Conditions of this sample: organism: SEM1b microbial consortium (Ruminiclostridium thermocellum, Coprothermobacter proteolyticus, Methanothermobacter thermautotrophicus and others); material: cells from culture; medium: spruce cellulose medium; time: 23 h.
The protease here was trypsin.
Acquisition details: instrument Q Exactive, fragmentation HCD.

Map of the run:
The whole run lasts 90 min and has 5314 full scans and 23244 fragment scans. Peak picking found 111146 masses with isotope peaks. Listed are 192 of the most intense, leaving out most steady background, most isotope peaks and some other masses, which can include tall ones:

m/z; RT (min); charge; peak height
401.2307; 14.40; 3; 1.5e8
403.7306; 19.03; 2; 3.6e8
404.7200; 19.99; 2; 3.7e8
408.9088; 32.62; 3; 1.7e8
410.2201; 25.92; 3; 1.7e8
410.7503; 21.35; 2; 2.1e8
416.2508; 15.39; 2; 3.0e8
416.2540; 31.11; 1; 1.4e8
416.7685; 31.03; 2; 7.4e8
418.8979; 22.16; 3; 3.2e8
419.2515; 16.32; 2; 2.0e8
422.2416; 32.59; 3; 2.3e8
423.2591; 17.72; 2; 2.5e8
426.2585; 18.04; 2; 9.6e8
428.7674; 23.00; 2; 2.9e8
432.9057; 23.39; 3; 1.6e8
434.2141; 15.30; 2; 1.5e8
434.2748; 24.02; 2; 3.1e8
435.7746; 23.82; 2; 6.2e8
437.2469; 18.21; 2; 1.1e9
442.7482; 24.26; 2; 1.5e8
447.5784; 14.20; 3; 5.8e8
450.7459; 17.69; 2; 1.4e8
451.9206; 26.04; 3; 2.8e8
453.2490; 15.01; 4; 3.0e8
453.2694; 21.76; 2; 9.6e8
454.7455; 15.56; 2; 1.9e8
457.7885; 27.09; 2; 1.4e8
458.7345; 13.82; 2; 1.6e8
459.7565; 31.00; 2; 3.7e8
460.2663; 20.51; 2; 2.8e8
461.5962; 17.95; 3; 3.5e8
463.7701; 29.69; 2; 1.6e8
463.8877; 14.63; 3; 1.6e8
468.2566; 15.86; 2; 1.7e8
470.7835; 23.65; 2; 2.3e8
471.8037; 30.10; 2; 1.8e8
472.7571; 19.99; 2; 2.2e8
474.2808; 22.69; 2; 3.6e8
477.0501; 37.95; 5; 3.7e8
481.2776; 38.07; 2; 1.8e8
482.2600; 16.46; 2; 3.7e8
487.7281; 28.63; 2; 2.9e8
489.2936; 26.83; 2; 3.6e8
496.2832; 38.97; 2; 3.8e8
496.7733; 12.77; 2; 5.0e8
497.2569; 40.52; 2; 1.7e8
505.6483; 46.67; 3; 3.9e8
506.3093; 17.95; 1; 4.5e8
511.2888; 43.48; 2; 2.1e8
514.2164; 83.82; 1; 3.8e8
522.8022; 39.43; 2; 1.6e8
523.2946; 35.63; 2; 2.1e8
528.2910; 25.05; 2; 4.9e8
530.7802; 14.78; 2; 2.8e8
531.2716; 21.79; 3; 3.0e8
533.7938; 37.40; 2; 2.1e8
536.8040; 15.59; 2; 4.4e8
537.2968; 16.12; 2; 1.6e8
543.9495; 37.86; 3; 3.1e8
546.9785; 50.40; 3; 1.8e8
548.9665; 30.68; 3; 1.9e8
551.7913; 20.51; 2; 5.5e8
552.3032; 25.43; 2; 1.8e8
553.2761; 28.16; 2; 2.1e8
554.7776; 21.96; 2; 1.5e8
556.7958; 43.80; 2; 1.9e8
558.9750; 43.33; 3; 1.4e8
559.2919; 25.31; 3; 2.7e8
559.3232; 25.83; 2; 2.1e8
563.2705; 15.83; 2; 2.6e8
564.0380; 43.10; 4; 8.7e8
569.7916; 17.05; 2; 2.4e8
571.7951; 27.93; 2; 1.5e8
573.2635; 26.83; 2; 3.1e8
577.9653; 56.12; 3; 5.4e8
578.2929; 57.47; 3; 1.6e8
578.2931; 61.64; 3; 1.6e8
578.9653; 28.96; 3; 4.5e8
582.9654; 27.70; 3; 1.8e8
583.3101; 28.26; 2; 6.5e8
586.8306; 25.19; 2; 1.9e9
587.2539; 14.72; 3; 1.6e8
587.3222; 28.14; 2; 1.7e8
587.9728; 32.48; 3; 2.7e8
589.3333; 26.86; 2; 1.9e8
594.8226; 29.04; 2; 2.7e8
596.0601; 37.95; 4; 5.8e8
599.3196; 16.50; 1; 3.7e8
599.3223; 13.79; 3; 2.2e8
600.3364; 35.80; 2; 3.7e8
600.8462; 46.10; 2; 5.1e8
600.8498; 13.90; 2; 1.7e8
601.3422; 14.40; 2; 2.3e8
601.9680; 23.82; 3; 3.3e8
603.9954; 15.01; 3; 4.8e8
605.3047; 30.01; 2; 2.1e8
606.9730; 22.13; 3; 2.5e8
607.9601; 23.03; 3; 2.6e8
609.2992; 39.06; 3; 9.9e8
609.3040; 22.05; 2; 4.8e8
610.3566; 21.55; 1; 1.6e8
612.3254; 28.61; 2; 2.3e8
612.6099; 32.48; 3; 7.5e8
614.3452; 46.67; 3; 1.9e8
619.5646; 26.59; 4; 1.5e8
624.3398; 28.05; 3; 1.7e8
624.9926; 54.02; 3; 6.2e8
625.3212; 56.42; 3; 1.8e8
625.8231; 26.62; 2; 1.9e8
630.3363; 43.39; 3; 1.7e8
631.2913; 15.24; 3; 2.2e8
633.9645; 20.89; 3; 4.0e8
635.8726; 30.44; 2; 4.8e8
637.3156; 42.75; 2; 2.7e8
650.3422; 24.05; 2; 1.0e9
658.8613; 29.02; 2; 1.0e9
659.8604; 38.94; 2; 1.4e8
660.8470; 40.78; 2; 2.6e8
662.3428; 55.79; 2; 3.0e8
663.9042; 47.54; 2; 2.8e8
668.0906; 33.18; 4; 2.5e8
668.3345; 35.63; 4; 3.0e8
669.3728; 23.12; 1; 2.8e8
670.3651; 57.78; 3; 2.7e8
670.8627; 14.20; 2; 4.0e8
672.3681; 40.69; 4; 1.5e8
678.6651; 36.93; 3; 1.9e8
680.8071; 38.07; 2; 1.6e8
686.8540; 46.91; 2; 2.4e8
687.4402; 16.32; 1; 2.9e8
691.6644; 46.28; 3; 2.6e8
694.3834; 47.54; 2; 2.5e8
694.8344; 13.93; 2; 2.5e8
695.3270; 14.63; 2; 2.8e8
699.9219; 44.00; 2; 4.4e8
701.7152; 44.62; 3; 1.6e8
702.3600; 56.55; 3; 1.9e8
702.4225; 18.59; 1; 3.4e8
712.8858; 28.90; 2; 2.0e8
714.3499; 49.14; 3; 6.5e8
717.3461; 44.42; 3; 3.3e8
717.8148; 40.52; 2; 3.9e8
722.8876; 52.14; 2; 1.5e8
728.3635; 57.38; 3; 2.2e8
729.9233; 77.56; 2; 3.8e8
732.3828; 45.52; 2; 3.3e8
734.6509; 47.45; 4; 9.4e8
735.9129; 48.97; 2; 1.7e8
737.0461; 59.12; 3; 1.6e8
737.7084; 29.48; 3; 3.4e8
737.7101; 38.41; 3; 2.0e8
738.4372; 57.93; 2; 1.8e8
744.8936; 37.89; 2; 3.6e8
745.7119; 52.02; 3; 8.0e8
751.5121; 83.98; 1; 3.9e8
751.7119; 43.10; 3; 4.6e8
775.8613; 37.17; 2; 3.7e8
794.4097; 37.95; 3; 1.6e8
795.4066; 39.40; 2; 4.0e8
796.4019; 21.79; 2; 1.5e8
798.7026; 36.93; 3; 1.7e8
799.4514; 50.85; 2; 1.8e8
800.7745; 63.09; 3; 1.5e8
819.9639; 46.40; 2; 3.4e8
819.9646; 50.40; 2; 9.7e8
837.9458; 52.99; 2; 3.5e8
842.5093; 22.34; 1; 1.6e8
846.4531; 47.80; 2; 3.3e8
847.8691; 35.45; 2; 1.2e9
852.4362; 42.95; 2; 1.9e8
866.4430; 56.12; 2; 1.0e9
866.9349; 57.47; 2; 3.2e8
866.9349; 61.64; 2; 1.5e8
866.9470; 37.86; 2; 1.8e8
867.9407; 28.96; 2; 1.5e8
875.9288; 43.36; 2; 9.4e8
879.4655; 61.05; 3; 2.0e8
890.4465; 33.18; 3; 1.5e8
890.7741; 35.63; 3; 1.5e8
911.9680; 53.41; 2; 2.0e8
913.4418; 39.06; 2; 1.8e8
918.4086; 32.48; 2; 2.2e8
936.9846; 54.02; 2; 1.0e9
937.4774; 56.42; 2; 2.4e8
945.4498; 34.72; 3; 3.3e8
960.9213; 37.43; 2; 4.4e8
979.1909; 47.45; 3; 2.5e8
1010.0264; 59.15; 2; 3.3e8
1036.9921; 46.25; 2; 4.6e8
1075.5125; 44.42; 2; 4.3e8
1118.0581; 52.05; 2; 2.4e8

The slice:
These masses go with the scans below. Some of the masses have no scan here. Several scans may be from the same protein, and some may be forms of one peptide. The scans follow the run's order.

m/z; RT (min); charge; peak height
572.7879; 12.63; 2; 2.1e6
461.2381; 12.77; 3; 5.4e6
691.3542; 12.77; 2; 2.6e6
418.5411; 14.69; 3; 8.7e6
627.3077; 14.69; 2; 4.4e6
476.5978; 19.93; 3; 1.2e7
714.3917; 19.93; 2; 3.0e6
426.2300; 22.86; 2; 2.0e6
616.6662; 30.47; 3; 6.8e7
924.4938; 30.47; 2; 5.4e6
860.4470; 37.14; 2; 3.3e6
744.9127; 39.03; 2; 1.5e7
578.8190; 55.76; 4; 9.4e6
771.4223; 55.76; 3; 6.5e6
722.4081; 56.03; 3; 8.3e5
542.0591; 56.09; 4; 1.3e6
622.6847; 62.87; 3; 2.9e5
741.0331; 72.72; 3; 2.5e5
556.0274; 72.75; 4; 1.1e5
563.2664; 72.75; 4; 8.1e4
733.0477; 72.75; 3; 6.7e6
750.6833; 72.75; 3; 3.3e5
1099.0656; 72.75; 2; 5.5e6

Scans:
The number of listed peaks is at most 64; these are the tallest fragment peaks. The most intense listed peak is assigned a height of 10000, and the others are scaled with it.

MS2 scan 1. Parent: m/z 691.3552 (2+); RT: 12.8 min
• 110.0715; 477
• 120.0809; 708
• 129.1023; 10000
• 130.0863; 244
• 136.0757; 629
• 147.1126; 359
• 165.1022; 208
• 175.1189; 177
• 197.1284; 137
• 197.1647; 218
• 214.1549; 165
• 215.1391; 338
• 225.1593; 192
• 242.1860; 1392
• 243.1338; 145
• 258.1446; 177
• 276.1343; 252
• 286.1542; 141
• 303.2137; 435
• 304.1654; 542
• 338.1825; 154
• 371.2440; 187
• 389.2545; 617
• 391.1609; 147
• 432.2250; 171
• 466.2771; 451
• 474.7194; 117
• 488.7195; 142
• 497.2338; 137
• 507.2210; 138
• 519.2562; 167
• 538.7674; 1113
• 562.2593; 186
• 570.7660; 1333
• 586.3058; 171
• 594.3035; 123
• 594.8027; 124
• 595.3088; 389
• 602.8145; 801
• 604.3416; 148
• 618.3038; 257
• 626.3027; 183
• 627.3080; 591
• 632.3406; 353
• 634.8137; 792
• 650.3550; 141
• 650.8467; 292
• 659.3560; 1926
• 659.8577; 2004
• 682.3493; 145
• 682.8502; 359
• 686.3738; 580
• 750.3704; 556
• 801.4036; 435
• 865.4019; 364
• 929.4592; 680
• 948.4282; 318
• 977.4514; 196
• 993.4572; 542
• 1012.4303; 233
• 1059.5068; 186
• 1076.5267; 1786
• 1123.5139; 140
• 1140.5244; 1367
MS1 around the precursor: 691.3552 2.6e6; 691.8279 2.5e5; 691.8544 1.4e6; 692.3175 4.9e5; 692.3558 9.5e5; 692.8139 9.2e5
Annotation:
y_1	147.1126
y_2	303.2137
y_3	466.2771
y_5	750.3704
y_6	865.4019
y_7	993.4572
y_7^2	497.2338
y_8	1140.5244
y_8^2	570.7660
y_9^2	634.8137
b_2	242.1860
b_3	389.2545
b_5	632.3406
b_9^2	618.3038
y_1-H2O	129.1023
y_1-NH3	130.0863
y_4-NH3	586.3058
y_5-CH4SO	686.3738
y_6-CH4SO	801.4036
y_7-CH4SO	929.4592
y_7-NH3^2	488.7195
y_8-CH4SO	1076.5267
y_8-CH4SO^2	538.7674
y_9-CH4SO^2	602.8145
y_9-NH3^2	626.3027
b_2-NH3	225.1593
b_3-H2O	371.2440
a_5	604.3416
p-CH4SO^2	659.3560
p-H2O^2	682.3493
internal FQD	391.1609
internal KFQD	519.2562
immonium H	110.0715
immonium F	120.0809
immonium Y	136.0757
p-CH4SO^2 13C	659.8577
Best match: IKFQDM[+15.9949]HYRK
Confidence: 99%
Protein: Phosphoribosylamine--glycine ligase (purD, A3DEU8, Acetivibrio thermocellus)

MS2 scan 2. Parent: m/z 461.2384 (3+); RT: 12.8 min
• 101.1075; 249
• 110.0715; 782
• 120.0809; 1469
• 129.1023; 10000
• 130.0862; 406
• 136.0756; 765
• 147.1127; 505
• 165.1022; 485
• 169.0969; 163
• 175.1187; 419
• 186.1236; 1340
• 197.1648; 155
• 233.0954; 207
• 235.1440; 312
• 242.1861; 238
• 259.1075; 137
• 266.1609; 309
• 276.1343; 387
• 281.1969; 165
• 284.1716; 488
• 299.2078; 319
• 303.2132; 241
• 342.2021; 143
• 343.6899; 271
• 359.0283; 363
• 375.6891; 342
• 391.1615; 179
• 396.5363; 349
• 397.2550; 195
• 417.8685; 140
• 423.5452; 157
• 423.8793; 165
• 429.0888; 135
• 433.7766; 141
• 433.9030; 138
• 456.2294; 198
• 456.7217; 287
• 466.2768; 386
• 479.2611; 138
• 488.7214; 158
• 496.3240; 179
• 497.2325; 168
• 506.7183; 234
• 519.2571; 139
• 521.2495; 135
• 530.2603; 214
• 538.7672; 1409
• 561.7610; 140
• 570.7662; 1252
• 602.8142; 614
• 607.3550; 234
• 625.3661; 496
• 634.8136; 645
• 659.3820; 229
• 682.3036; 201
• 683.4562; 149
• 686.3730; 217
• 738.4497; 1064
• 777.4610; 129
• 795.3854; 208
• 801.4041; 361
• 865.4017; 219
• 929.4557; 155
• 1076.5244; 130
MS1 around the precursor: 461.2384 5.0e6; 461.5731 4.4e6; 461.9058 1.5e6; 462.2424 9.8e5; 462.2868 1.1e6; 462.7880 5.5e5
The same neutral mass as scan 1, at another charge and at about the same time. Recurring here: scan 1's b_2, y_1, y_2, y_3, y_6, y_7^2, y_8^2 and y_9^2.
Annotation:
y_1	147.1127
y_2	303.2132
y_3	466.2768
y_5^2	375.6891
y_6	865.4017
y_7^2	497.2325
y_8^2	570.7662
y_9^2	634.8136
y_9^3	423.5452
b_2	242.1861
y_1-H2O	129.1023
y_1-NH3	130.0862
y_5-CH4SO	686.3730
y_5-CH4SO^2	343.6899
y_6-CH4SO	801.4041
y_7-CH4SO	929.4557
y_7-NH3^2	488.7214
y_8-CH4SO	1076.5244
y_8-CH4SO^2	538.7672
y_8-H2O^2	561.7610
y_9-CH4SO^2	602.8142
b_3-H2O^2	186.1236
internal FQD	391.1615
internal KFQD	519.2571
immonium K	101.1075
immonium H	110.0715
immonium F	120.0809
immonium Y	136.0756
y_9^3 13C	423.8793
Best match: IKFQDM[+15.9949]HYRK
Confidence: 90%
Protein: Phosphoribosylamine--glycine ligase (purD, A3DEU8, Acetivibrio thermocellus)

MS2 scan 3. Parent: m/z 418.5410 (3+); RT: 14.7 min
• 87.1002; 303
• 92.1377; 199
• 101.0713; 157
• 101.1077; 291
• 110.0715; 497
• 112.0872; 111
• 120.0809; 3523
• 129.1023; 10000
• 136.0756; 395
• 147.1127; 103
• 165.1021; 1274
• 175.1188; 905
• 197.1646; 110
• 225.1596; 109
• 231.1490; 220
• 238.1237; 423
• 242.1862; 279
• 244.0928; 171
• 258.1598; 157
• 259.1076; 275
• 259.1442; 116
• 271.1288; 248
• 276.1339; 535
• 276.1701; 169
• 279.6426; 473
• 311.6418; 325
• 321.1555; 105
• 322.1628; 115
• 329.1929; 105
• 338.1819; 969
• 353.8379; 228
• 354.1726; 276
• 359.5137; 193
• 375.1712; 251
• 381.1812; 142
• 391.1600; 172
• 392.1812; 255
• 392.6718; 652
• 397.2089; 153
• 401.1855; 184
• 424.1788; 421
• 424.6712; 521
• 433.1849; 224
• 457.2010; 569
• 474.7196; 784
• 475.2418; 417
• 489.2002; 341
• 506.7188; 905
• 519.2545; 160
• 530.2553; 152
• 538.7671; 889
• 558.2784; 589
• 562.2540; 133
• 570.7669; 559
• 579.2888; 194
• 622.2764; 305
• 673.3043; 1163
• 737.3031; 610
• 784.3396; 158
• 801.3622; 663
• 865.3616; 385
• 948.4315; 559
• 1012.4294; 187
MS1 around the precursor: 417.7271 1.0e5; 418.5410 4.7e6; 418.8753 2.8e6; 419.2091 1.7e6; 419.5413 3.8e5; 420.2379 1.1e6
Against scan 2, this peptide measures about 128.09 Da lighter. Recurring here: that scan's b_2. Moved by the same mass, divided by the ion's charge: scan 2's y_2 to 175.1188 (y_1 here), y_3 to 338.1819 (y_2 here), y_5^2 to 311.6418 (y_4^2 here), y_6 to 737.3031 (y_5 here), y_7^2 to 433.1849 (y_6^2 here).
Annotation:
y_1	175.1188
y_2	338.1819
y_3	475.2418
y_3^2	238.1237
y_4	622.2764
y_4^2	311.6418
y_5	737.3031
y_6	865.3616
y_6^2	433.1849
y_7	1012.4294
y_7^2	506.7188
y_8^2	570.7669
b_2	242.1862
y_2-NH3	321.1555
y_4-CH4SO	558.2784
y_4-CH4SO^2	279.6426
y_5-CH4SO	673.3043
y_6-CH4SO	801.3622
y_6-CH4SO^2	401.1855
y_6-H2O^2	424.1788
y_6-NH3^2	424.6712
y_7-CH4SO	948.4315
y_7-CH4SO^2	474.7196
y_8-CH4SO^2	538.7671
y_8-NH3^2	562.2540
b_2-NH3	225.1596
p-CH4SO^3	397.2089
internal FQD	391.1600
internal KFQD	519.2545
immonium Q	101.0713
immonium K	101.1077
immonium H	110.0715
immonium R-NH3	112.0872
immonium F	120.0809
immonium Y	136.0756
Best match: IKFQDM[+15.9949]HYR
Confidence: 99%
Protein: Phosphoribosylamine--glycine ligase (purD, A3DEU8, Acetivibrio thermocellus)

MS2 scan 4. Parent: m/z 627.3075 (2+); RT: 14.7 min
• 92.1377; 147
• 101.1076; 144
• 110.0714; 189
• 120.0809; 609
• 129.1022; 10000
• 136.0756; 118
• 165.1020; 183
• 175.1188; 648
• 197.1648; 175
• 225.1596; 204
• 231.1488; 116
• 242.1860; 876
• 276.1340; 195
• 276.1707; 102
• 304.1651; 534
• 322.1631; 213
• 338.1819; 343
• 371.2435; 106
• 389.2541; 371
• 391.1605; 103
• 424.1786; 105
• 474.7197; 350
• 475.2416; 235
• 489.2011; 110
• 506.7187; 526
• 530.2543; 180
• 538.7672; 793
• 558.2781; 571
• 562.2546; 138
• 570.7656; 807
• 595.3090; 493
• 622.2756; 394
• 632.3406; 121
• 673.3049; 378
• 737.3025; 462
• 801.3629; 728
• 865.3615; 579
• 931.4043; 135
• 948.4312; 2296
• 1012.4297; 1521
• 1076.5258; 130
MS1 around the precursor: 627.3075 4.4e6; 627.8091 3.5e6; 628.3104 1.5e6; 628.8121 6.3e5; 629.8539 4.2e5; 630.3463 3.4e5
The same neutral mass as scan 3, in a different charge state and at about the same time. The peaks in common include scan 3's y_2, y_3, y_4, y_5, y_6, y_7, y_7^2 and y_8^2.
Annotation:
y_1	175.1188
y_2	338.1819
y_3	475.2416
y_4	622.2756
y_5	737.3025
y_6	865.3615
y_7	1012.4297
y_7^2	506.7187
y_8^2	570.7656
b_2	242.1860
b_3	389.2541
b_5	632.3406
y_4-CH4SO	558.2781
y_5-CH4SO	673.3049
y_6-CH4SO	801.3629
y_6-H2O^2	424.1786
y_7-CH4SO	948.4312
y_7-CH4SO^2	474.7197
y_8-CH4SO	1076.5258
y_8-CH4SO^2	538.7672
y_8-NH3^2	562.2546
b_2-NH3	225.1596
b_3-H2O	371.2435
p-CH4SO^2	595.3090
internal FQD	391.1605
immonium K	101.1076
immonium H	110.0714
immonium F	120.0809
immonium Y	136.0756
Best match: IKFQDM[+15.9949]HYR
Confidence: 99%
Protein: Phosphoribosylamine--glycine ligase (purD, A3DEU8, Acetivibrio thermocellus)

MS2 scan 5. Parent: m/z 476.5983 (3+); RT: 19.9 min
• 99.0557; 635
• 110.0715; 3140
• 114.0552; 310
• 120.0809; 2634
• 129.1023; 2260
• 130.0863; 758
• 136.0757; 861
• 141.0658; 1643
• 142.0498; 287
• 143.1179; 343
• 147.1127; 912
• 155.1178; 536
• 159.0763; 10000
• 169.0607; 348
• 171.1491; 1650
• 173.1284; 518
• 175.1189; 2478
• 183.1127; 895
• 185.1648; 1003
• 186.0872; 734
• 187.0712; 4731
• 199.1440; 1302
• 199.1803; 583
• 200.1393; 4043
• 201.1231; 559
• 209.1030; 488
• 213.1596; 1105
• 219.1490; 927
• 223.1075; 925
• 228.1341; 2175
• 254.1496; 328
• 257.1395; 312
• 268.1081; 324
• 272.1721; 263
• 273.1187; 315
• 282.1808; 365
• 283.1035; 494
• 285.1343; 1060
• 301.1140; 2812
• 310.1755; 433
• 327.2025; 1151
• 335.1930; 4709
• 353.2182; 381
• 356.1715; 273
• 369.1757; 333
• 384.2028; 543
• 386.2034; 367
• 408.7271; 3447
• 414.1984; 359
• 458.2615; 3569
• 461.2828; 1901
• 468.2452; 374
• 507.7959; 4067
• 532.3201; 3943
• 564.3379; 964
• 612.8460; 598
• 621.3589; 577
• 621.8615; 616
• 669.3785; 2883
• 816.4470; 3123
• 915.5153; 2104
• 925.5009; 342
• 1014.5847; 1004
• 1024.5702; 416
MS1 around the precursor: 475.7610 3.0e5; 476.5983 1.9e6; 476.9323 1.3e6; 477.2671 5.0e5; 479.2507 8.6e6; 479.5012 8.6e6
Annotation:
y_1	175.1189
y_4	461.2828
y_5	532.3201
y_6	669.3785
y_6^2	335.1930
y_7	816.4470
y_7^2	408.7271
y_8	915.5153
y_8^2	458.2615
y_9	1014.5847
y_9^2	507.7959
y_10^2	564.3379
y_11^2	621.3589
b_2	187.0712
b_3	301.1140
b_4	414.1984
y_11-NH3^2	612.8460
b_2-H2O	169.0607
b_3-H2O	283.1035
a_2	159.0763
a_3	273.1187
a_4	386.2034
internal VV-CO	171.1491
internal IV-CO	185.1648
internal AN	186.0872
internal VV	199.1440
internal NI-CO	200.1393
internal HA	209.1030
internal IV	213.1596
internal NI	228.1341
internal FH-CO	257.1395
internal FH	285.1343
internal NIV	327.2025
internal FHA	356.1715
internal VFH	384.2028
immonium H	110.0715
immonium F	120.0809
y_11^2 13C	621.8615
Best match: DANIVVFHAGTKR
Confidence: 99%
Protein: Phosphoribosylamine--glycine ligase (purD, A3DEU8, Acetivibrio thermocellus)

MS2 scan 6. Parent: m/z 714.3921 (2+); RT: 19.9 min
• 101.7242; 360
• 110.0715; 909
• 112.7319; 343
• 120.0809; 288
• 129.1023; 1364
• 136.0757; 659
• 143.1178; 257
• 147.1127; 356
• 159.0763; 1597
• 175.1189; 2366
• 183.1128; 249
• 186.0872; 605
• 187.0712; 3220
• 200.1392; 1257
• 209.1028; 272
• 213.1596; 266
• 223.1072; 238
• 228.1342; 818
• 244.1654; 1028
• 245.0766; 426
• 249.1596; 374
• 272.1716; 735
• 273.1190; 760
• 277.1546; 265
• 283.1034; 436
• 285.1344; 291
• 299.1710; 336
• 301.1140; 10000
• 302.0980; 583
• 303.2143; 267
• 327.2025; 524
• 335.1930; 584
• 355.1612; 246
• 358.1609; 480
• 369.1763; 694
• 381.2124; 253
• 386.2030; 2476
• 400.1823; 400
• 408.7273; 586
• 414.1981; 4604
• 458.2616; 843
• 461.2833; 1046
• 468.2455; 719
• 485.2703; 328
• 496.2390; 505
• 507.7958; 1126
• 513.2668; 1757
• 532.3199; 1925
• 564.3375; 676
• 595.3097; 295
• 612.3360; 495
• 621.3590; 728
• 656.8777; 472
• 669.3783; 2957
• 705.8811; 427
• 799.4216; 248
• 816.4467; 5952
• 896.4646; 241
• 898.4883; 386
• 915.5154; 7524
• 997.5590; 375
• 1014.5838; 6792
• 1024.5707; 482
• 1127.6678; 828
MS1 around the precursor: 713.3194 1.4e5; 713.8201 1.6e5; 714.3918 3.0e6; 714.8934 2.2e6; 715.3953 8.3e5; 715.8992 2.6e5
The same neutral mass as scan 5, at another charge and at about the same time. Shared peaks include that scan's y_7, y_7^2, y_8, y_8^2, y_9, y_9^2, y_10^2 and y_11^2.
Annotation:
y_1	175.1189
y_2	303.2143
y_4	461.2833
y_5	532.3199
y_6	669.3783
y_6^2	335.1930
y_7	816.4467
y_7^2	408.7273
y_8	915.5154
y_8^2	458.2616
y_9	1014.5838
y_9^2	507.7958
y_10	1127.6678
y_10^2	564.3375
y_11^2	621.3590
y_12^2	656.8777
b_2	187.0712
b_3	301.1140
b_4	414.1981
b_5	513.2668
b_6	612.3360
b_8	896.4646
y_7-NH3	799.4216
y_8-NH3	898.4883
y_9-NH3	997.5590
b_3-H2O	283.1034
b_5-NH3	496.2390
b_6-NH3	595.3097
a_2	159.0763
a_3	273.1190
a_4	386.2030
a_5	485.2703
p-NH3^2	705.8811
internal AN	186.0872
internal NI-CO	200.1392
internal HA	209.1028
internal IV	213.1596
internal NI	228.1342
internal FH	285.1344
internal ANI	299.1710
internal NIV	327.2025
immonium H	110.0715
immonium F	120.0809
Best match: DANIVVFHAGTKR
Confidence: 99%
Protein: Phosphoribosylamine--glycine ligase (purD, A3DEU8, Acetivibrio thermocellus)

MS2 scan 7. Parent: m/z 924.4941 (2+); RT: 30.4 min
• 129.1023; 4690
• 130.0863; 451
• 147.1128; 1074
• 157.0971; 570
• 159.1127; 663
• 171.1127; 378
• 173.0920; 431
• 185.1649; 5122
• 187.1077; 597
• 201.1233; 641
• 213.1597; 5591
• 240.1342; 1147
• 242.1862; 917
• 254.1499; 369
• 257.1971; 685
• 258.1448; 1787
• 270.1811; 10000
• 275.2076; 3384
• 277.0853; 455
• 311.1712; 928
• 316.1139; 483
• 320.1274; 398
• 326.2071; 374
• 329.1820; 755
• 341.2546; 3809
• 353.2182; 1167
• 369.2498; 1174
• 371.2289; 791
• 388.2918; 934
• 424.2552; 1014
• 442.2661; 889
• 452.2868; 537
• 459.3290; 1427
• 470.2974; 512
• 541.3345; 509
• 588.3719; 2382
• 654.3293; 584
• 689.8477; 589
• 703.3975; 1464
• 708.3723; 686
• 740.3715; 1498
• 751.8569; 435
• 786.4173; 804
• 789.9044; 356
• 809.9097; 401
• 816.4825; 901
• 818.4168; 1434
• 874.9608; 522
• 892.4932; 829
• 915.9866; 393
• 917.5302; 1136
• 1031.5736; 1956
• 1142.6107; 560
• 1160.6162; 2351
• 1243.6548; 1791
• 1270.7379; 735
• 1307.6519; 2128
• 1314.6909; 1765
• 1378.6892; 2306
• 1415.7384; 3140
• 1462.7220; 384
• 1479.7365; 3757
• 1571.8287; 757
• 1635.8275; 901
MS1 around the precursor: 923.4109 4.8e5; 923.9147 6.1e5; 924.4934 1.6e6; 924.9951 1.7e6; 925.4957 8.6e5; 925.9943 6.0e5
Annotation:
y_1	147.1128
y_2	275.2076
y_3	388.2918
y_4	459.3290
y_5	588.3719
y_6	703.3975
y_7	816.4825
y_8	917.5302
y_9	1031.5736
y_10	1160.6162
y_11	1307.6519
y_11^2	654.3293
y_12	1378.6892
y_12^2	689.8477
y_13	1479.7365
y_13^2	740.3715
y_14^2	789.9044
y_15	1635.8275
y_15^2	818.4168
y_16^2	874.9608
b_2	213.1597
b_3	270.1811
b_4	369.2498
b_5	470.2974
b_6	541.3345
y_1-H2O	129.1023
y_1-NH3	130.0863
y_2-H2O	257.1971
y_10-H2O	1142.6107
y_11-CH4SO	1243.6548
y_12-CH4SO	1314.6909
y_13-CH4SO	1415.7384
y_13-NH3	1462.7220
y_13-CH4SO^2	708.3723
y_15-CH4SO	1571.8287
y_15-CH4SO^2	786.4173
y_15-NH3^2	809.9097
b_5-H2O	452.2868
a_2	185.1649
a_3	242.1862
a_4	341.2546
p-CH4SO^2	892.4932
p-NH3^2	915.9866
internal GV	157.0971
internal LG	171.1127
internal TA	173.0920
internal VT	201.1233
internal GVT-H2O	240.1342
internal GVT	258.1448
internal M[+15.9949]E	277.0853
internal NTL-H2O	311.1712
internal DEA	316.1139
internal TAM[+15.9949]	320.1274
internal NTL	329.1820
internal LGVT	371.2289
internal EAIK	442.2661
Best match: VLGVTAM[+15.9949]ENTLDEAIKK
Confidence: 99%
Protein: Phosphoribosylamine--glycine ligase (purD, A3DEU8, Acetivibrio thermocellus)

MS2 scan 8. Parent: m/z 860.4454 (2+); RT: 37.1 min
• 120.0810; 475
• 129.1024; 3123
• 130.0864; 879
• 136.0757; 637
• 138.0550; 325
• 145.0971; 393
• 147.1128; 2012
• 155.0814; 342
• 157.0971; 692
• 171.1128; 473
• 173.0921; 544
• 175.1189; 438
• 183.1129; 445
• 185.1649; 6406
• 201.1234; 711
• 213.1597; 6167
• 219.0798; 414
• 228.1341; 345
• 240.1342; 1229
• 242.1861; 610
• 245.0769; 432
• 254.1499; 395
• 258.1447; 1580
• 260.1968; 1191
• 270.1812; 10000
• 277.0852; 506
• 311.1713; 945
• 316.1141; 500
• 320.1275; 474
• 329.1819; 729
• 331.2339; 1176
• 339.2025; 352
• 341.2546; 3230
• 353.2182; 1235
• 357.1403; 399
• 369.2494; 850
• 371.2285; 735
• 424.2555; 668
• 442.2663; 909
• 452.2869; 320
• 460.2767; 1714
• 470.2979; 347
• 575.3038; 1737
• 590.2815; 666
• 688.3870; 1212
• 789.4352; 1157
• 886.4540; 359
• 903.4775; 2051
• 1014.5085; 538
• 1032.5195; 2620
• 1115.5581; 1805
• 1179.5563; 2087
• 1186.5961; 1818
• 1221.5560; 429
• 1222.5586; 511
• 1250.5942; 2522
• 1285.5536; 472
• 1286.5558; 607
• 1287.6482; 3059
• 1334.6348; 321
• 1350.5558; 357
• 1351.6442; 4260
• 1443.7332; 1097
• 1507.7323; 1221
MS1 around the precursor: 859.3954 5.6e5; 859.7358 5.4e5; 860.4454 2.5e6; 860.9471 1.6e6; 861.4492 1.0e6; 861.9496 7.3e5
Against scan 7, this peptide measures about 128.10 Da lighter. Recurring here: scan 7's b_2, b_3, b_4, b_5 and y_1. Moved by the same mass: that scan's y_3 to 260.1968 (y_2 here), y_4 to 331.2339 (y_3 here), y_5 to 460.2767 (y_4 here), y_6 to 575.3038 (y_5 here), y_7 to 688.3870 (y_6 here).
Annotation:
y_1	147.1128
y_2	260.1968
y_3	331.2339
y_4	460.2767
y_5	575.3038
y_6	688.3870
y_7	789.4352
y_8	903.4775
y_10	1179.5563
y_10^2	590.2815
y_11	1250.5942
y_12	1351.6442
y_14	1507.7323
b_2	213.1597
b_3	270.1812
b_4	369.2494
b_5	470.2979
y_1-H2O	129.1024
y_1-NH3	130.0864
y_4-H2O	442.2663
y_8-NH3	886.4540
y_10-CH4SO	1115.5581
y_11-CH4SO	1186.5961
y_12-CH4SO	1287.6482
y_14-CH4SO	1443.7332
b_5-H2O	452.2869
a_2	185.1649
a_3	242.1861
a_4	341.2546
internal TA-CO	145.0971
internal TA-H2O	155.0814
internal GV	157.0971
internal LG	171.1128
internal TA	173.0921
internal VT-H2O	183.1129
internal VT	201.1234
internal AM[+15.9949]	219.0798
internal GVT-H2O	240.1342
internal DE	245.0769
internal GVT	258.1447
internal M[+15.9949]E	277.0852
internal NTL-H2O	311.1713
internal DEA	316.1141
internal TAM[+15.9949]	320.1275
internal NTL	329.1819
internal LGVT	371.2285
Best match: VLGVTAM[+15.9949]ENTLDEAIK
Confidence: 99%
Protein: Phosphoribosylamine--glycine ligase (purD, A3DEU8, Acetivibrio thermocellus)

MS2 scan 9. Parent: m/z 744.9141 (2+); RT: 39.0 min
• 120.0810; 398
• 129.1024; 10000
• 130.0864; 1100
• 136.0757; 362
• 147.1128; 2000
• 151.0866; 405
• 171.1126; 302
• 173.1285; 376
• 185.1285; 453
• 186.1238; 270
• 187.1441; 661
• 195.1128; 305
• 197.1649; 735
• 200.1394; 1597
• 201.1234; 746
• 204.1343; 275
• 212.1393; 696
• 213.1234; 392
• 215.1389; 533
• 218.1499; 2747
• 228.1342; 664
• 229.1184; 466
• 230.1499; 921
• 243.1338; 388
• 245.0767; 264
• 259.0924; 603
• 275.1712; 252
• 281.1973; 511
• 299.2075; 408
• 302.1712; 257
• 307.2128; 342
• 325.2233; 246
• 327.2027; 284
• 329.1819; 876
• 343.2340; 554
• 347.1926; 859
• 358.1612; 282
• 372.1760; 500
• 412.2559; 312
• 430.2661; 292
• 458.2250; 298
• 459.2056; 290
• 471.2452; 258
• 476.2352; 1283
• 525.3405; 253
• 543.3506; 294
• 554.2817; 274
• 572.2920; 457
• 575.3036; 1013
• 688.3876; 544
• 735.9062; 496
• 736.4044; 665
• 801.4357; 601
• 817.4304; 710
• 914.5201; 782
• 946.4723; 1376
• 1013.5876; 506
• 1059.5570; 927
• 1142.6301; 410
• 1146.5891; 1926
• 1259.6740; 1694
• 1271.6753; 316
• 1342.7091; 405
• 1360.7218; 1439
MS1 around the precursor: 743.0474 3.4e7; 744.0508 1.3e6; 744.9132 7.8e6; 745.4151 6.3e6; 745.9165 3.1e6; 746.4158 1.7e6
Annotation:
y_1	147.1128
y_2	218.1499
y_3	347.1926
y_4	476.2352
y_5	575.3036
y_6	688.3876
y_7	817.4304
y_8	946.4723
y_9	1059.5570
y_10	1146.5891
y_11	1259.6740
y_12	1360.7218
b_2	230.1499
b_3	343.2340
b_4	430.2661
b_5	543.3506
b_7	801.4357
b_8	914.5201
b_9	1013.5876
b_10	1142.6301
b_11	1271.6753
b_12	1342.7091
y_1-H2O	129.1024
y_1-NH3	130.0864
y_2-H2O	200.1394
y_2-NH3	201.1234
y_3-H2O	329.1819
y_4-H2O	458.2250
y_4-NH3	459.2056
b_2-H2O	212.1393
b_2-NH3	213.1234
b_3-H2O	325.2233
b_4-H2O	412.2559
b_5-H2O	525.3405
p-H2O^2	735.9062
p-NH3^2	736.4044
internal TL-CO	187.1441
internal TL	215.1389
internal VE	229.1184
internal LE	243.1338
internal EE	259.0924
internal TLS	302.1712
internal VEE	358.1612
internal LEE	372.1760
internal EEIV	471.2452
Best match: KTLSLEEIVEEAK
Confidence: 99%
Protein: Biotin and thiamin synthesis associated (Cthe_0654, A3DD60, Acetivibrio thermocellus)

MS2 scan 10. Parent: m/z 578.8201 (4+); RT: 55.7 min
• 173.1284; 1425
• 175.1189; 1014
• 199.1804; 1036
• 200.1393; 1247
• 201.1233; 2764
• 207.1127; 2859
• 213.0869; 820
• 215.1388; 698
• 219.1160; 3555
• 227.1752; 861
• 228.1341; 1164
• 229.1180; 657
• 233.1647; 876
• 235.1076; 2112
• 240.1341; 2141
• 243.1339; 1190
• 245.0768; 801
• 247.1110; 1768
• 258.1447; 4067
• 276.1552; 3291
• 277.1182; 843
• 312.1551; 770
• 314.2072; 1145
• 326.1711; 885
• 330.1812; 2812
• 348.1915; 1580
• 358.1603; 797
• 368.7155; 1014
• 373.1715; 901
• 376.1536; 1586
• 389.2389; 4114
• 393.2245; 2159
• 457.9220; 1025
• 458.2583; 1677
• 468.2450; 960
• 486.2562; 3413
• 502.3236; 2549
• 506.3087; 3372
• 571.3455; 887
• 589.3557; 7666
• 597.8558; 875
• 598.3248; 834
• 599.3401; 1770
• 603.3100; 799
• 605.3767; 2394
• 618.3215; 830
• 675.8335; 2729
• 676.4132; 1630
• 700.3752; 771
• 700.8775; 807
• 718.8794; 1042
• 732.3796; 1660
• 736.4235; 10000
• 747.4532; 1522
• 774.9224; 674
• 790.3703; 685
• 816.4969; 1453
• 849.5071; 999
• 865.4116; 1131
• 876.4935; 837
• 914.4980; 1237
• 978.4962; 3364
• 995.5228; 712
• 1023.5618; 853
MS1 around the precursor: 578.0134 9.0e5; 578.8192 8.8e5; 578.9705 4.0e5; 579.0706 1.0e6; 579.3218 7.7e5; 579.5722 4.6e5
Annotation:
y_2	276.1552
y_3	389.2389
y_4	502.3236
y_5	589.3557
y_6	736.4235
y_6^2	368.7155
y_7	849.5071
b_2	247.1110
b_3	376.1536
b_7	865.4116
b_8	978.4962
b_10^2	618.3215
b_11^2	675.8335
b_12^2	732.3796
y_2-H2O	258.1447
y_5-H2O	571.3455
b_3-CH4SO	312.1551
b_8-CH4SO	914.4980
a_2	219.1160
internal SL-CO	173.1284
internal LI-CO	199.1804
internal SL	201.1233
internal FS-CO	207.1127
internal LE-CO	215.1388
internal LI	227.1752
internal VE	229.1180
internal FS	235.1076
internal LE	243.1339
internal ED	245.0768
internal SLL	314.2072
internal IFS-H2O	330.1812
internal IFS	348.1915
internal EDL	358.1603
internal KED	373.1715
internal IKED	486.2562
Best match: M[+15.9949]VEKVDFIKEDLIFSLLEK
Confidence: 99%
Protein: Biotin and thiamin synthesis associated (Cthe_0654, A3DD60, Acetivibrio thermocellus)

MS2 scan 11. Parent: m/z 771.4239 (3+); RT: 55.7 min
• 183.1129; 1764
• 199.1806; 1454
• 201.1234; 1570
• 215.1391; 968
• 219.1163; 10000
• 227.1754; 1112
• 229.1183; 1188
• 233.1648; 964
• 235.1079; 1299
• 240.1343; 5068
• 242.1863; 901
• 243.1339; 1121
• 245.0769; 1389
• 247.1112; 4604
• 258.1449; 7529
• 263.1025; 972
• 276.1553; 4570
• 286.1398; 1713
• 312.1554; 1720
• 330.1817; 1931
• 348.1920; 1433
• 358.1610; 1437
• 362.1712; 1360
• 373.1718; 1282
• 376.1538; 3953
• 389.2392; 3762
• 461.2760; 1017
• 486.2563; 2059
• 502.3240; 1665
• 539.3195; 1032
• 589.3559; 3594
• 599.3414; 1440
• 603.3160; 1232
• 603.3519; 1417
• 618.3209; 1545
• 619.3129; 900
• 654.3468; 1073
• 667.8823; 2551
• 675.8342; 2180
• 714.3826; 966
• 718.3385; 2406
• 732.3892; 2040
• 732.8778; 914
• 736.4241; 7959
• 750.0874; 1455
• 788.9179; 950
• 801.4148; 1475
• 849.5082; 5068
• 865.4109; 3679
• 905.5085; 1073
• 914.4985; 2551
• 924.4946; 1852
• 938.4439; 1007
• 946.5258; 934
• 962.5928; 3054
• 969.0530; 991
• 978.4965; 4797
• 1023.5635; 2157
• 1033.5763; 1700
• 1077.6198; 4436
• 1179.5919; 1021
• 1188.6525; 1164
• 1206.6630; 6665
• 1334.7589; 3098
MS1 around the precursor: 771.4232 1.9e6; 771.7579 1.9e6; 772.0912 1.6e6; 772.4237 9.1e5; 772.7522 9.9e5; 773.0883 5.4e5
The same neutral mass as scan 10, in a different charge state and at about the same time. Shared peaks include scan 10's b_10^2, b_11^2, y_2, y_3, y_4, y_5, y_6 and y_7.
Annotation:
y_2	276.1553
y_3	389.2392
y_4	502.3240
y_5	589.3559
y_6	736.4241
y_7	849.5082
y_8	962.5928
y_9	1077.6198
y_10	1206.6630
y_11	1334.7589
y_11^2	667.8823
y_16^2	969.0530
y_17^2	1033.5763
b_2	247.1112
b_3	376.1538
b_5	603.3160
b_6	718.3385
b_7	865.4109
b_8	978.4965
b_10^2	618.3209
b_11^2	675.8342
b_13^2	788.9179
y_2-H2O	258.1449
y_10-H2O	1188.6525
b_2-CH4SO	183.1129
b_3-CH4SO	312.1554
b_5-CH4SO	539.3195
b_6-CH4SO	654.3468
b_7-CH4SO	801.4148
b_8-CH4SO	914.4985
a_2	219.1163
p-CH4SO^3	750.0874
internal LI-CO	199.1806
internal SL	201.1234
internal LE-CO	215.1391
internal LI	227.1754
internal VE	229.1183
internal FS	235.1079
internal IK	242.1863
internal LE	243.1339
internal ED	245.0769
internal DF	263.1025
internal IFS-H2O	330.1817
internal IFS	348.1920
internal EDL	358.1610
internal VDF	362.1712
internal KED	373.1718
internal LIFS	461.2760
internal IKED	486.2563
Best match: M[+15.9949]VEKVDFIKEDLIFSLLEK
Confidence: 99%
Protein: Biotin and thiamin synthesis associated (Cthe_0654, A3DD60, Acetivibrio thermocellus)

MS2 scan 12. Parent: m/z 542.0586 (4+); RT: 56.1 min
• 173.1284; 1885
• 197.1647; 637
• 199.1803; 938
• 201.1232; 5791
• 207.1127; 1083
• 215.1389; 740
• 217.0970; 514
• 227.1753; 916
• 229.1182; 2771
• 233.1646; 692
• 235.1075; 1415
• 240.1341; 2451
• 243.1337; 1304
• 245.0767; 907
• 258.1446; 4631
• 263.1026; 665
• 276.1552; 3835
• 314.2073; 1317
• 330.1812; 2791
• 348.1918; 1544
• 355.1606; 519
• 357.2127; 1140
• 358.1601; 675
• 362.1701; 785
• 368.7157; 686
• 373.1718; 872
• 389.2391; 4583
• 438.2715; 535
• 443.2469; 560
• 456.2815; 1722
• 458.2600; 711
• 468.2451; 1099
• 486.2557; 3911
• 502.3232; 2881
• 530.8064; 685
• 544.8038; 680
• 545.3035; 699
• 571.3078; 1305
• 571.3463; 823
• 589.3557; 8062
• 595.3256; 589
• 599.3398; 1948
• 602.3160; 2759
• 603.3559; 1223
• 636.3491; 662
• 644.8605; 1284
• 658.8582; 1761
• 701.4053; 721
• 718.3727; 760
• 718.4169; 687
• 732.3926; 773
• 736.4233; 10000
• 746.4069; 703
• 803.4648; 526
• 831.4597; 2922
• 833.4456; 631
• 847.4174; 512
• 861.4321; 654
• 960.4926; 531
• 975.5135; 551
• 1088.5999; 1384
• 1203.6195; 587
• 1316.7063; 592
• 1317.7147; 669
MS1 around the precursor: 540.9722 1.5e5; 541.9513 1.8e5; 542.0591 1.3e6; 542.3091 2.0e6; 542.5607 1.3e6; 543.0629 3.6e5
Against scan 11, the neutral mass is about 147.04 Da lighter. The peaks in common include scan 11's y_2, y_3, y_4, y_5 and y_6. Shifted by that mass, divided by the ion's charge: scan 11's b_5 to 456.2815 (b_4 here), b_6 to 571.3078 (b_5 here), b_7 to 718.3727 (b_6 here), b_8 to 831.4597 (b_7 here), b_10^2 to 544.8038 (b_9^2 here).
Annotation:
y_2	276.1552
y_3	389.2391
y_4	502.3232
y_5	589.3557
y_6	736.4233
y_6^2	368.7157
b_2	229.1182
b_3	357.2127
b_4	456.2815
b_5	571.3078
b_6	718.3727
b_7	831.4597
b_9	1088.5999
b_9^2	544.8038
b_10	1203.6195
b_10^2	602.3160
b_11	1316.7063
b_11^2	658.8582
y_2-H2O	258.1446
y_5-H2O	571.3463
y_6-H2O	718.4169
y_10-NH3^2	595.3256
b_4-H2O	438.2715
a_2	201.1232
a_7	803.4648
internal LI-CO	199.1803
internal FS-CO	207.1127
internal LE-CO	215.1389
internal FS-H2O	217.0970
internal LI	227.1753
internal FS	235.1075
internal LE	243.1337
internal ED	245.0767
internal DF	263.1026
internal SLL	314.2073
internal IFS-H2O	330.1812
internal IFS	348.1918
internal KED-H2O	355.1606
internal EDL	358.1601
internal VDF	362.1701
internal KED	373.1718
internal SLLE	443.2469
internal IKED	486.2557
b_9^2 13C	545.3035
b_11 13C	1317.7147
Best match: VEKVDFIKEDLIFSLLEK
Confidence: 99%
Protein: Biotin and thiamin synthesis associated (Cthe_0654, A3DD60, Acetivibrio thermocellus)

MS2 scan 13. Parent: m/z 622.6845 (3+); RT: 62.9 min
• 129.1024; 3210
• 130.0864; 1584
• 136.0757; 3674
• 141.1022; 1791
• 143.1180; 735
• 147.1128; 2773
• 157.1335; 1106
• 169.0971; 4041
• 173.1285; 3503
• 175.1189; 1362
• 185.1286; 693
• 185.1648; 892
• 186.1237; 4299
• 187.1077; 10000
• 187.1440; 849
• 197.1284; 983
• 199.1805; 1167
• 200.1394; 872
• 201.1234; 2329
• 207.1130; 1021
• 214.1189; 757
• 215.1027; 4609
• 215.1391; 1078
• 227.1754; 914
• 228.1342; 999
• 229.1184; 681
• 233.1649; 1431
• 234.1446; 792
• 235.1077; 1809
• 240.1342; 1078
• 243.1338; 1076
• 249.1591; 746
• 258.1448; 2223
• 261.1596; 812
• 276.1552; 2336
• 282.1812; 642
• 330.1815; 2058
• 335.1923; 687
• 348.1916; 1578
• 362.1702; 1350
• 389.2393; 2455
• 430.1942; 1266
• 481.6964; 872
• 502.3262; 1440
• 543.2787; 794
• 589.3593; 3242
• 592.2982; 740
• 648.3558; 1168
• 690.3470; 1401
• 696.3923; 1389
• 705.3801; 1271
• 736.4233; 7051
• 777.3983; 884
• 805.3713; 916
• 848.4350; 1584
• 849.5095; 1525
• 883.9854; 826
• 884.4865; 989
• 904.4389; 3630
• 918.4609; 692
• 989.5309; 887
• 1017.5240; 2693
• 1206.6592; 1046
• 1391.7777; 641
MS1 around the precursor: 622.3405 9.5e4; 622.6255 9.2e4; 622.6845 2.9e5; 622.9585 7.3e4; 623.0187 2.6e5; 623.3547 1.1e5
Against scan 12, this peptide measures about 299.17 Da lighter. Recurring here: that scan's y_2, y_3, y_4, y_5 and y_6. Shifted by that mass: that scan's b_10 to 904.4389 (b_7 here), b_11 to 1017.5240 (b_8 here).
Annotation:
y_1	147.1128
y_2	276.1552
y_3	389.2393
y_4	502.3262
y_5	589.3593
y_6	736.4233
y_7	849.5095
y_10	1206.6592
y_11	1391.7777
y_11^2	696.3923
y_14^2	883.9854
b_2	215.1027
b_3	362.1702
b_7	904.4389
b_8	1017.5240
y_1-H2O	129.1024
y_1-NH3	130.0864
y_2-H2O	258.1448
a_2	187.1077
a_8	989.5309
internal SL-CO	173.1285
internal LI-CO	199.1805
internal SL	201.1234
internal FS-CO	207.1130
internal LE-CO	215.1391
internal LI	227.1754
internal DL	229.1184
internal FI-CO	233.1649
internal FS	235.1077
internal LE	243.1338
internal FI	261.1596
internal IFS-H2O	330.1815
internal IFS	348.1916
internal K[+57.0215]ED	430.1942
internal IK[+57.0215]ED	543.2787
y_14^2 13C	884.4865
Best match: VDFIK[+57.0215]EDLIFSLLEK
Confidence: 85%
Other possibilities: something unlisted [15%]
Protein: Biotin and thiamin synthesis associated (Cthe_0654, A3DD60, Acetivibrio thermocellus)

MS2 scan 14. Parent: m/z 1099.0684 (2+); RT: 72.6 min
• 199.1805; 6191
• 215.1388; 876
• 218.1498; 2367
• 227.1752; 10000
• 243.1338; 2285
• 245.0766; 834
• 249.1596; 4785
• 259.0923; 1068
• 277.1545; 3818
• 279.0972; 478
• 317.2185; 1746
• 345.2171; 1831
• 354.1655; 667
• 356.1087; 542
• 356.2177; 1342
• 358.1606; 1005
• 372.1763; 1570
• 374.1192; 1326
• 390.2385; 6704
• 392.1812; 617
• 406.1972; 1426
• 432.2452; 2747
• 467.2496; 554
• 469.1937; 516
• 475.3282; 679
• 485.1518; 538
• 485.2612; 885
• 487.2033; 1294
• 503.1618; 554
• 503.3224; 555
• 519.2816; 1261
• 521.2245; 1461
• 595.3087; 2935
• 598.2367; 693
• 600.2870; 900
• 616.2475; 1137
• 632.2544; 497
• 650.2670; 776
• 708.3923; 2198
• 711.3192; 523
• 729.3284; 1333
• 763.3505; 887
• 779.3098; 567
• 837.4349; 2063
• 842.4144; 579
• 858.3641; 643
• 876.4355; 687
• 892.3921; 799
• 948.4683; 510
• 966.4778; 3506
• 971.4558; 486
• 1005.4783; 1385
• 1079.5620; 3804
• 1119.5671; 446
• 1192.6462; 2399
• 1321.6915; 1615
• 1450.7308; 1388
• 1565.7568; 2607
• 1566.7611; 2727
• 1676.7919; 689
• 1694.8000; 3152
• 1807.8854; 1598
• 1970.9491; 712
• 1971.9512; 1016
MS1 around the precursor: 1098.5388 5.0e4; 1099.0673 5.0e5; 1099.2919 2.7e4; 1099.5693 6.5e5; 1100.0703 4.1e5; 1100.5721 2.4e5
Annotation:
y_2	218.1498
y_3	317.2185
y_4	432.2452
y_5	595.3087
y_6	708.3923
y_7	837.4349
y_8	966.4778
y_9	1079.5620
y_10	1192.6462
y_11	1321.6915
y_12	1450.7308
y_13	1565.7568
y_14	1694.8000
y_15	1807.8854
y_16	1970.9491
b_2	227.1752
b_3	390.2385
b_4	503.3224
b_7	876.4355
b_8	1005.4783
y_8-H2O	948.4683
y_14-H2O	1676.7919
a_2	199.1805
a_4	475.3282
internal LE-CO	215.1388
internal LE	243.1338
internal ED	245.0766
internal LY-CO	249.1596
internal EE	259.0923
internal LY	277.1545
internal YD	279.0972
internal EEL-H2O	354.1655
internal EDE-H2O	356.1087
internal ELL	356.2177
internal LED	358.1606
internal EEL	372.1763
internal EDE	374.1192
internal LYD	392.1812
internal YLE	406.1972
internal EELL	485.2612
internal LEDE	487.2033
internal EDEE	503.1618
internal LYLE	519.2816
internal YLED	521.2245
y_13 13C	1566.7611
y_16 13C	1971.9512
Best match: LLYLEDEELLEELYDVAK
Confidence: 99%
Protein: Biotin and thiamin synthesis associated (Cthe_0654, A3DD60, Acetivibrio thermocellus)

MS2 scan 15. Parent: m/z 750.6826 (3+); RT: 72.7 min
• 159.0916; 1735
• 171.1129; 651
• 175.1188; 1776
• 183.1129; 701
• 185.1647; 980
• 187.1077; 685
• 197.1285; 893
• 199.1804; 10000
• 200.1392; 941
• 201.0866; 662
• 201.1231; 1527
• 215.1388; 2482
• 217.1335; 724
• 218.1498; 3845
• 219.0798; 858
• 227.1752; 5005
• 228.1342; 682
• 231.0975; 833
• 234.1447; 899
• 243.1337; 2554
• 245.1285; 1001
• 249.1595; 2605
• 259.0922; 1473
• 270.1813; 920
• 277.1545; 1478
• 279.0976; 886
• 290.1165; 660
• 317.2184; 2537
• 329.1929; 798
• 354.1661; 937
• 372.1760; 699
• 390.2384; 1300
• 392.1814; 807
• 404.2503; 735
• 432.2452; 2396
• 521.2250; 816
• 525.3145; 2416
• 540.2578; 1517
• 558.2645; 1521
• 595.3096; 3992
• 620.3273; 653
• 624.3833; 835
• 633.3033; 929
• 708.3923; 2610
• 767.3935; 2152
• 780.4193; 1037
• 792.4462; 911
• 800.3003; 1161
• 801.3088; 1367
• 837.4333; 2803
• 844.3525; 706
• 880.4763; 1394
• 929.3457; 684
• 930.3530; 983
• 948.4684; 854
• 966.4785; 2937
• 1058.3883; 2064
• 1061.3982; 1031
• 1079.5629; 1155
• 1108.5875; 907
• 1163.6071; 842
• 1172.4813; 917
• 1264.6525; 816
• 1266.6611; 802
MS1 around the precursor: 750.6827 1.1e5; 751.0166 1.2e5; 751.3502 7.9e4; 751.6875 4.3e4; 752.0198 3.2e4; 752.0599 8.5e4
Relative to scan 14, the neutral mass is about 52.90 Da heavier. Recurring here: that scan's y_2, y_3, y_4, y_5, y_6, y_7, y_8 and y_9. Moved by the same mass: that scan's b_7 to 929.3457, b_8 to 1058.3883.
Annotation:
y_2	218.1498
y_3	317.2184
y_4	432.2452
y_5	595.3096
y_6	708.3923
y_7	837.4333
y_8	966.4785
y_9	1079.5629
b_2	227.1752
b_3	390.2384
b_6	800.3003
b_7	929.3457
b_8	1058.3883
y_2-H2O	200.1392
y_2-NH3	201.1231
y_8-H2O	948.4684
a_2	199.1804
internal VA	171.1129
internal EL-CO	215.1388
internal EE-CO	231.0975
internal EL	243.1337
internal LY-CO	249.1595
internal EE	259.0922
internal LY	277.1545
internal YD	279.0976
internal EEL-H2O	354.1661
internal EEL	372.1760
internal LYD	392.1814
internal ELYD	521.2250
Best match: LLYLEDEELLEELYDVAK with an iron(III) ion in place of three protons (+52.911 Da); the site is not settled
Confidence: 90%
Protein: Biotin and thiamin synthesis associated (Cthe_0654, A3DD60, Acetivibrio thermocellus)

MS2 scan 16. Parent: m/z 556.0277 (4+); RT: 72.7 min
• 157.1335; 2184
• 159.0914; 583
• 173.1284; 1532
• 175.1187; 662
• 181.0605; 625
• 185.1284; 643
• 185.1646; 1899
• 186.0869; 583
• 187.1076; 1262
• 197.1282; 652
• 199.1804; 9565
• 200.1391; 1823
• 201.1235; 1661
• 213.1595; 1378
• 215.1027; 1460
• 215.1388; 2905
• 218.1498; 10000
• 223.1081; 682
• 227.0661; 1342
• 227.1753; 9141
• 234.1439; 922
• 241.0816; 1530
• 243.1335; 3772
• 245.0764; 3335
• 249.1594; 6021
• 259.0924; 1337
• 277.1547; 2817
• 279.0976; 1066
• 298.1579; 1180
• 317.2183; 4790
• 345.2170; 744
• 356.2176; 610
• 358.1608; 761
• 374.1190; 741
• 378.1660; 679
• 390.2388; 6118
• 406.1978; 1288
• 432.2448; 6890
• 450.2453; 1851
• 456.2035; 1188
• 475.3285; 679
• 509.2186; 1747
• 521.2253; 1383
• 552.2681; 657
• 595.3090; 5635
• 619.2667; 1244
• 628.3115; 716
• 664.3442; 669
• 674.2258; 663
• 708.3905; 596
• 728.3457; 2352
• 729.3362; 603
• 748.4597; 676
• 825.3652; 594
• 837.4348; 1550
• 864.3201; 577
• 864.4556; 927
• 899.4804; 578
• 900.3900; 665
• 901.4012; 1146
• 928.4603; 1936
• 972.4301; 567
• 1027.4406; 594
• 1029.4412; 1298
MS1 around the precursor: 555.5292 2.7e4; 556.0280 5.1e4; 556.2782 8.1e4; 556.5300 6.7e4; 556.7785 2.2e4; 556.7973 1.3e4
Against scan 14, this peptide measures about 23.96 Da heavier. The peaks in common include scan 14's b_2, b_3, y_2, y_3, y_4, y_5, y_6 and y_7. Shifted by that mass: scan 14's b_7 to 900.3900, b_8 to 1029.4412.
Annotation:
y_2	218.1498
y_3	317.2183
y_4	432.2448
y_5	595.3090
y_5^2	298.1579
y_6	708.3905
y_7	837.4348
b_2	227.1753
b_3	390.2388
b_7	900.3900
b_8	1029.4412
y_2-H2O	200.1391
y_2-NH3	201.1235
a_2	199.1804
internal DV-CO	187.1076
internal DV	215.1027
internal EL-CO	215.1388
internal DE-H2O	227.0661
internal EE-H2O	241.0816
internal EL	243.1335
internal DE	245.0764
internal LY-CO	249.1594
internal EE	259.0924
internal LY	277.1547
internal YD	279.0976
internal ELL	356.2176
internal DEE	374.1190
internal YDV	378.1660
internal ELY	406.1978
internal ELYD	521.2253
Best match: LLYLEDEELLEELYDVAK + an aluminium ion in place of three protons (+23.958 Da) (site open)
Confidence: 90%
Protein: Biotin and thiamin synthesis associated (Cthe_0654, A3DD60, Acetivibrio thermocellus)

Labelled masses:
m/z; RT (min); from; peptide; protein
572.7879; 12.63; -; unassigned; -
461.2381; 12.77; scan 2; IKFQDM[+15.9949]HYRK; purD
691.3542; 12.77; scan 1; IKFQDM[+15.9949]HYRK; purD
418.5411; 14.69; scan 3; IKFQDM[+15.9949]HYR; purD
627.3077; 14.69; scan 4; IKFQDM[+15.9949]HYR; purD
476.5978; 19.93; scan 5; DANIVVFHAGTKR; purD
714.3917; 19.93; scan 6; DANIVVFHAGTKR; purD
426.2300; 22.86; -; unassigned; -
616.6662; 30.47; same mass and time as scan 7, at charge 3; VLGVTAM[+15.9949]ENTLDEAIKK; purD
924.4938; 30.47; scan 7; VLGVTAM[+15.9949]ENTLDEAIKK; purD
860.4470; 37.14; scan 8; VLGVTAM[+15.9949]ENTLDEAIK; purD
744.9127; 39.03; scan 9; KTLSLEEIVEEAK; Biotin and thiamin synthesis associated (A3DD60)
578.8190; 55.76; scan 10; M[+15.9949]VEKVDFIKEDLIFSLLEK; Biotin and thiamin synthesis associated (A3DD60)
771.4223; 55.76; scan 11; M[+15.9949]VEKVDFIKEDLIFSLLEK; Biotin and thiamin synthesis associated (A3DD60)
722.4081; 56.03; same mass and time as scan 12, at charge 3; VEKVDFIKEDLIFSLLEK; Biotin and thiamin synthesis associated (A3DD60)
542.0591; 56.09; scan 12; VEKVDFIKEDLIFSLLEK; Biotin and thiamin synthesis associated (A3DD60)
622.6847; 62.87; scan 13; VDFIK[+57.0215]EDLIFSLLEK; Biotin and thiamin synthesis associated (A3DD60)
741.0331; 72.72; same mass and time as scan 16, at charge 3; LLYLEDEELLEELYDVAK plus an aluminium ion in place of three protons (+23.958 Da), site not determined; Biotin and thiamin synthesis associated (A3DD60)
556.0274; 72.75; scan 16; LLYLEDEELLEELYDVAK + an aluminium ion in place of three protons (+23.958 Da) (site open); Biotin and thiamin synthesis associated (A3DD60)
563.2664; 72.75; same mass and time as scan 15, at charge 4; LLYLEDEELLEELYDVAK, carrying an iron(III) ion in place of three protons (+52.911 Da) at an undetermined site; Biotin and thiamin synthesis associated (A3DD60)
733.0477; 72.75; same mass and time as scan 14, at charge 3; LLYLEDEELLEELYDVAK; Biotin and thiamin synthesis associated (A3DD60)
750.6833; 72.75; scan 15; LLYLEDEELLEELYDVAK, carrying an iron(III) ion in place of three protons (+52.911 Da) at an undetermined site; Biotin and thiamin synthesis associated (A3DD60)
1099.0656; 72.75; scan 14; LLYLEDEELLEELYDVAK; Biotin and thiamin synthesis associated (A3DD60)

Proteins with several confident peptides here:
- Scans 1, 2, 3, 4, 5, 6, 7 and 8: 5 peptides of Phosphoribosylamine--glycine ligase (purD, A3DEU8, Acetivibrio thermocellus). These scans cover residues 357-369, 381-397 and 405-414 of its 419 residues.
- Scans 9, 10, 11, 12, 13, 14, 15 and 16: 5 peptides of Biotin and thiamin synthesis associated (Cthe_0654, A3DD60, Acetivibrio thermocellus). These scans cover residues 1-19, 49-66 and 108-120 of its 458 residues.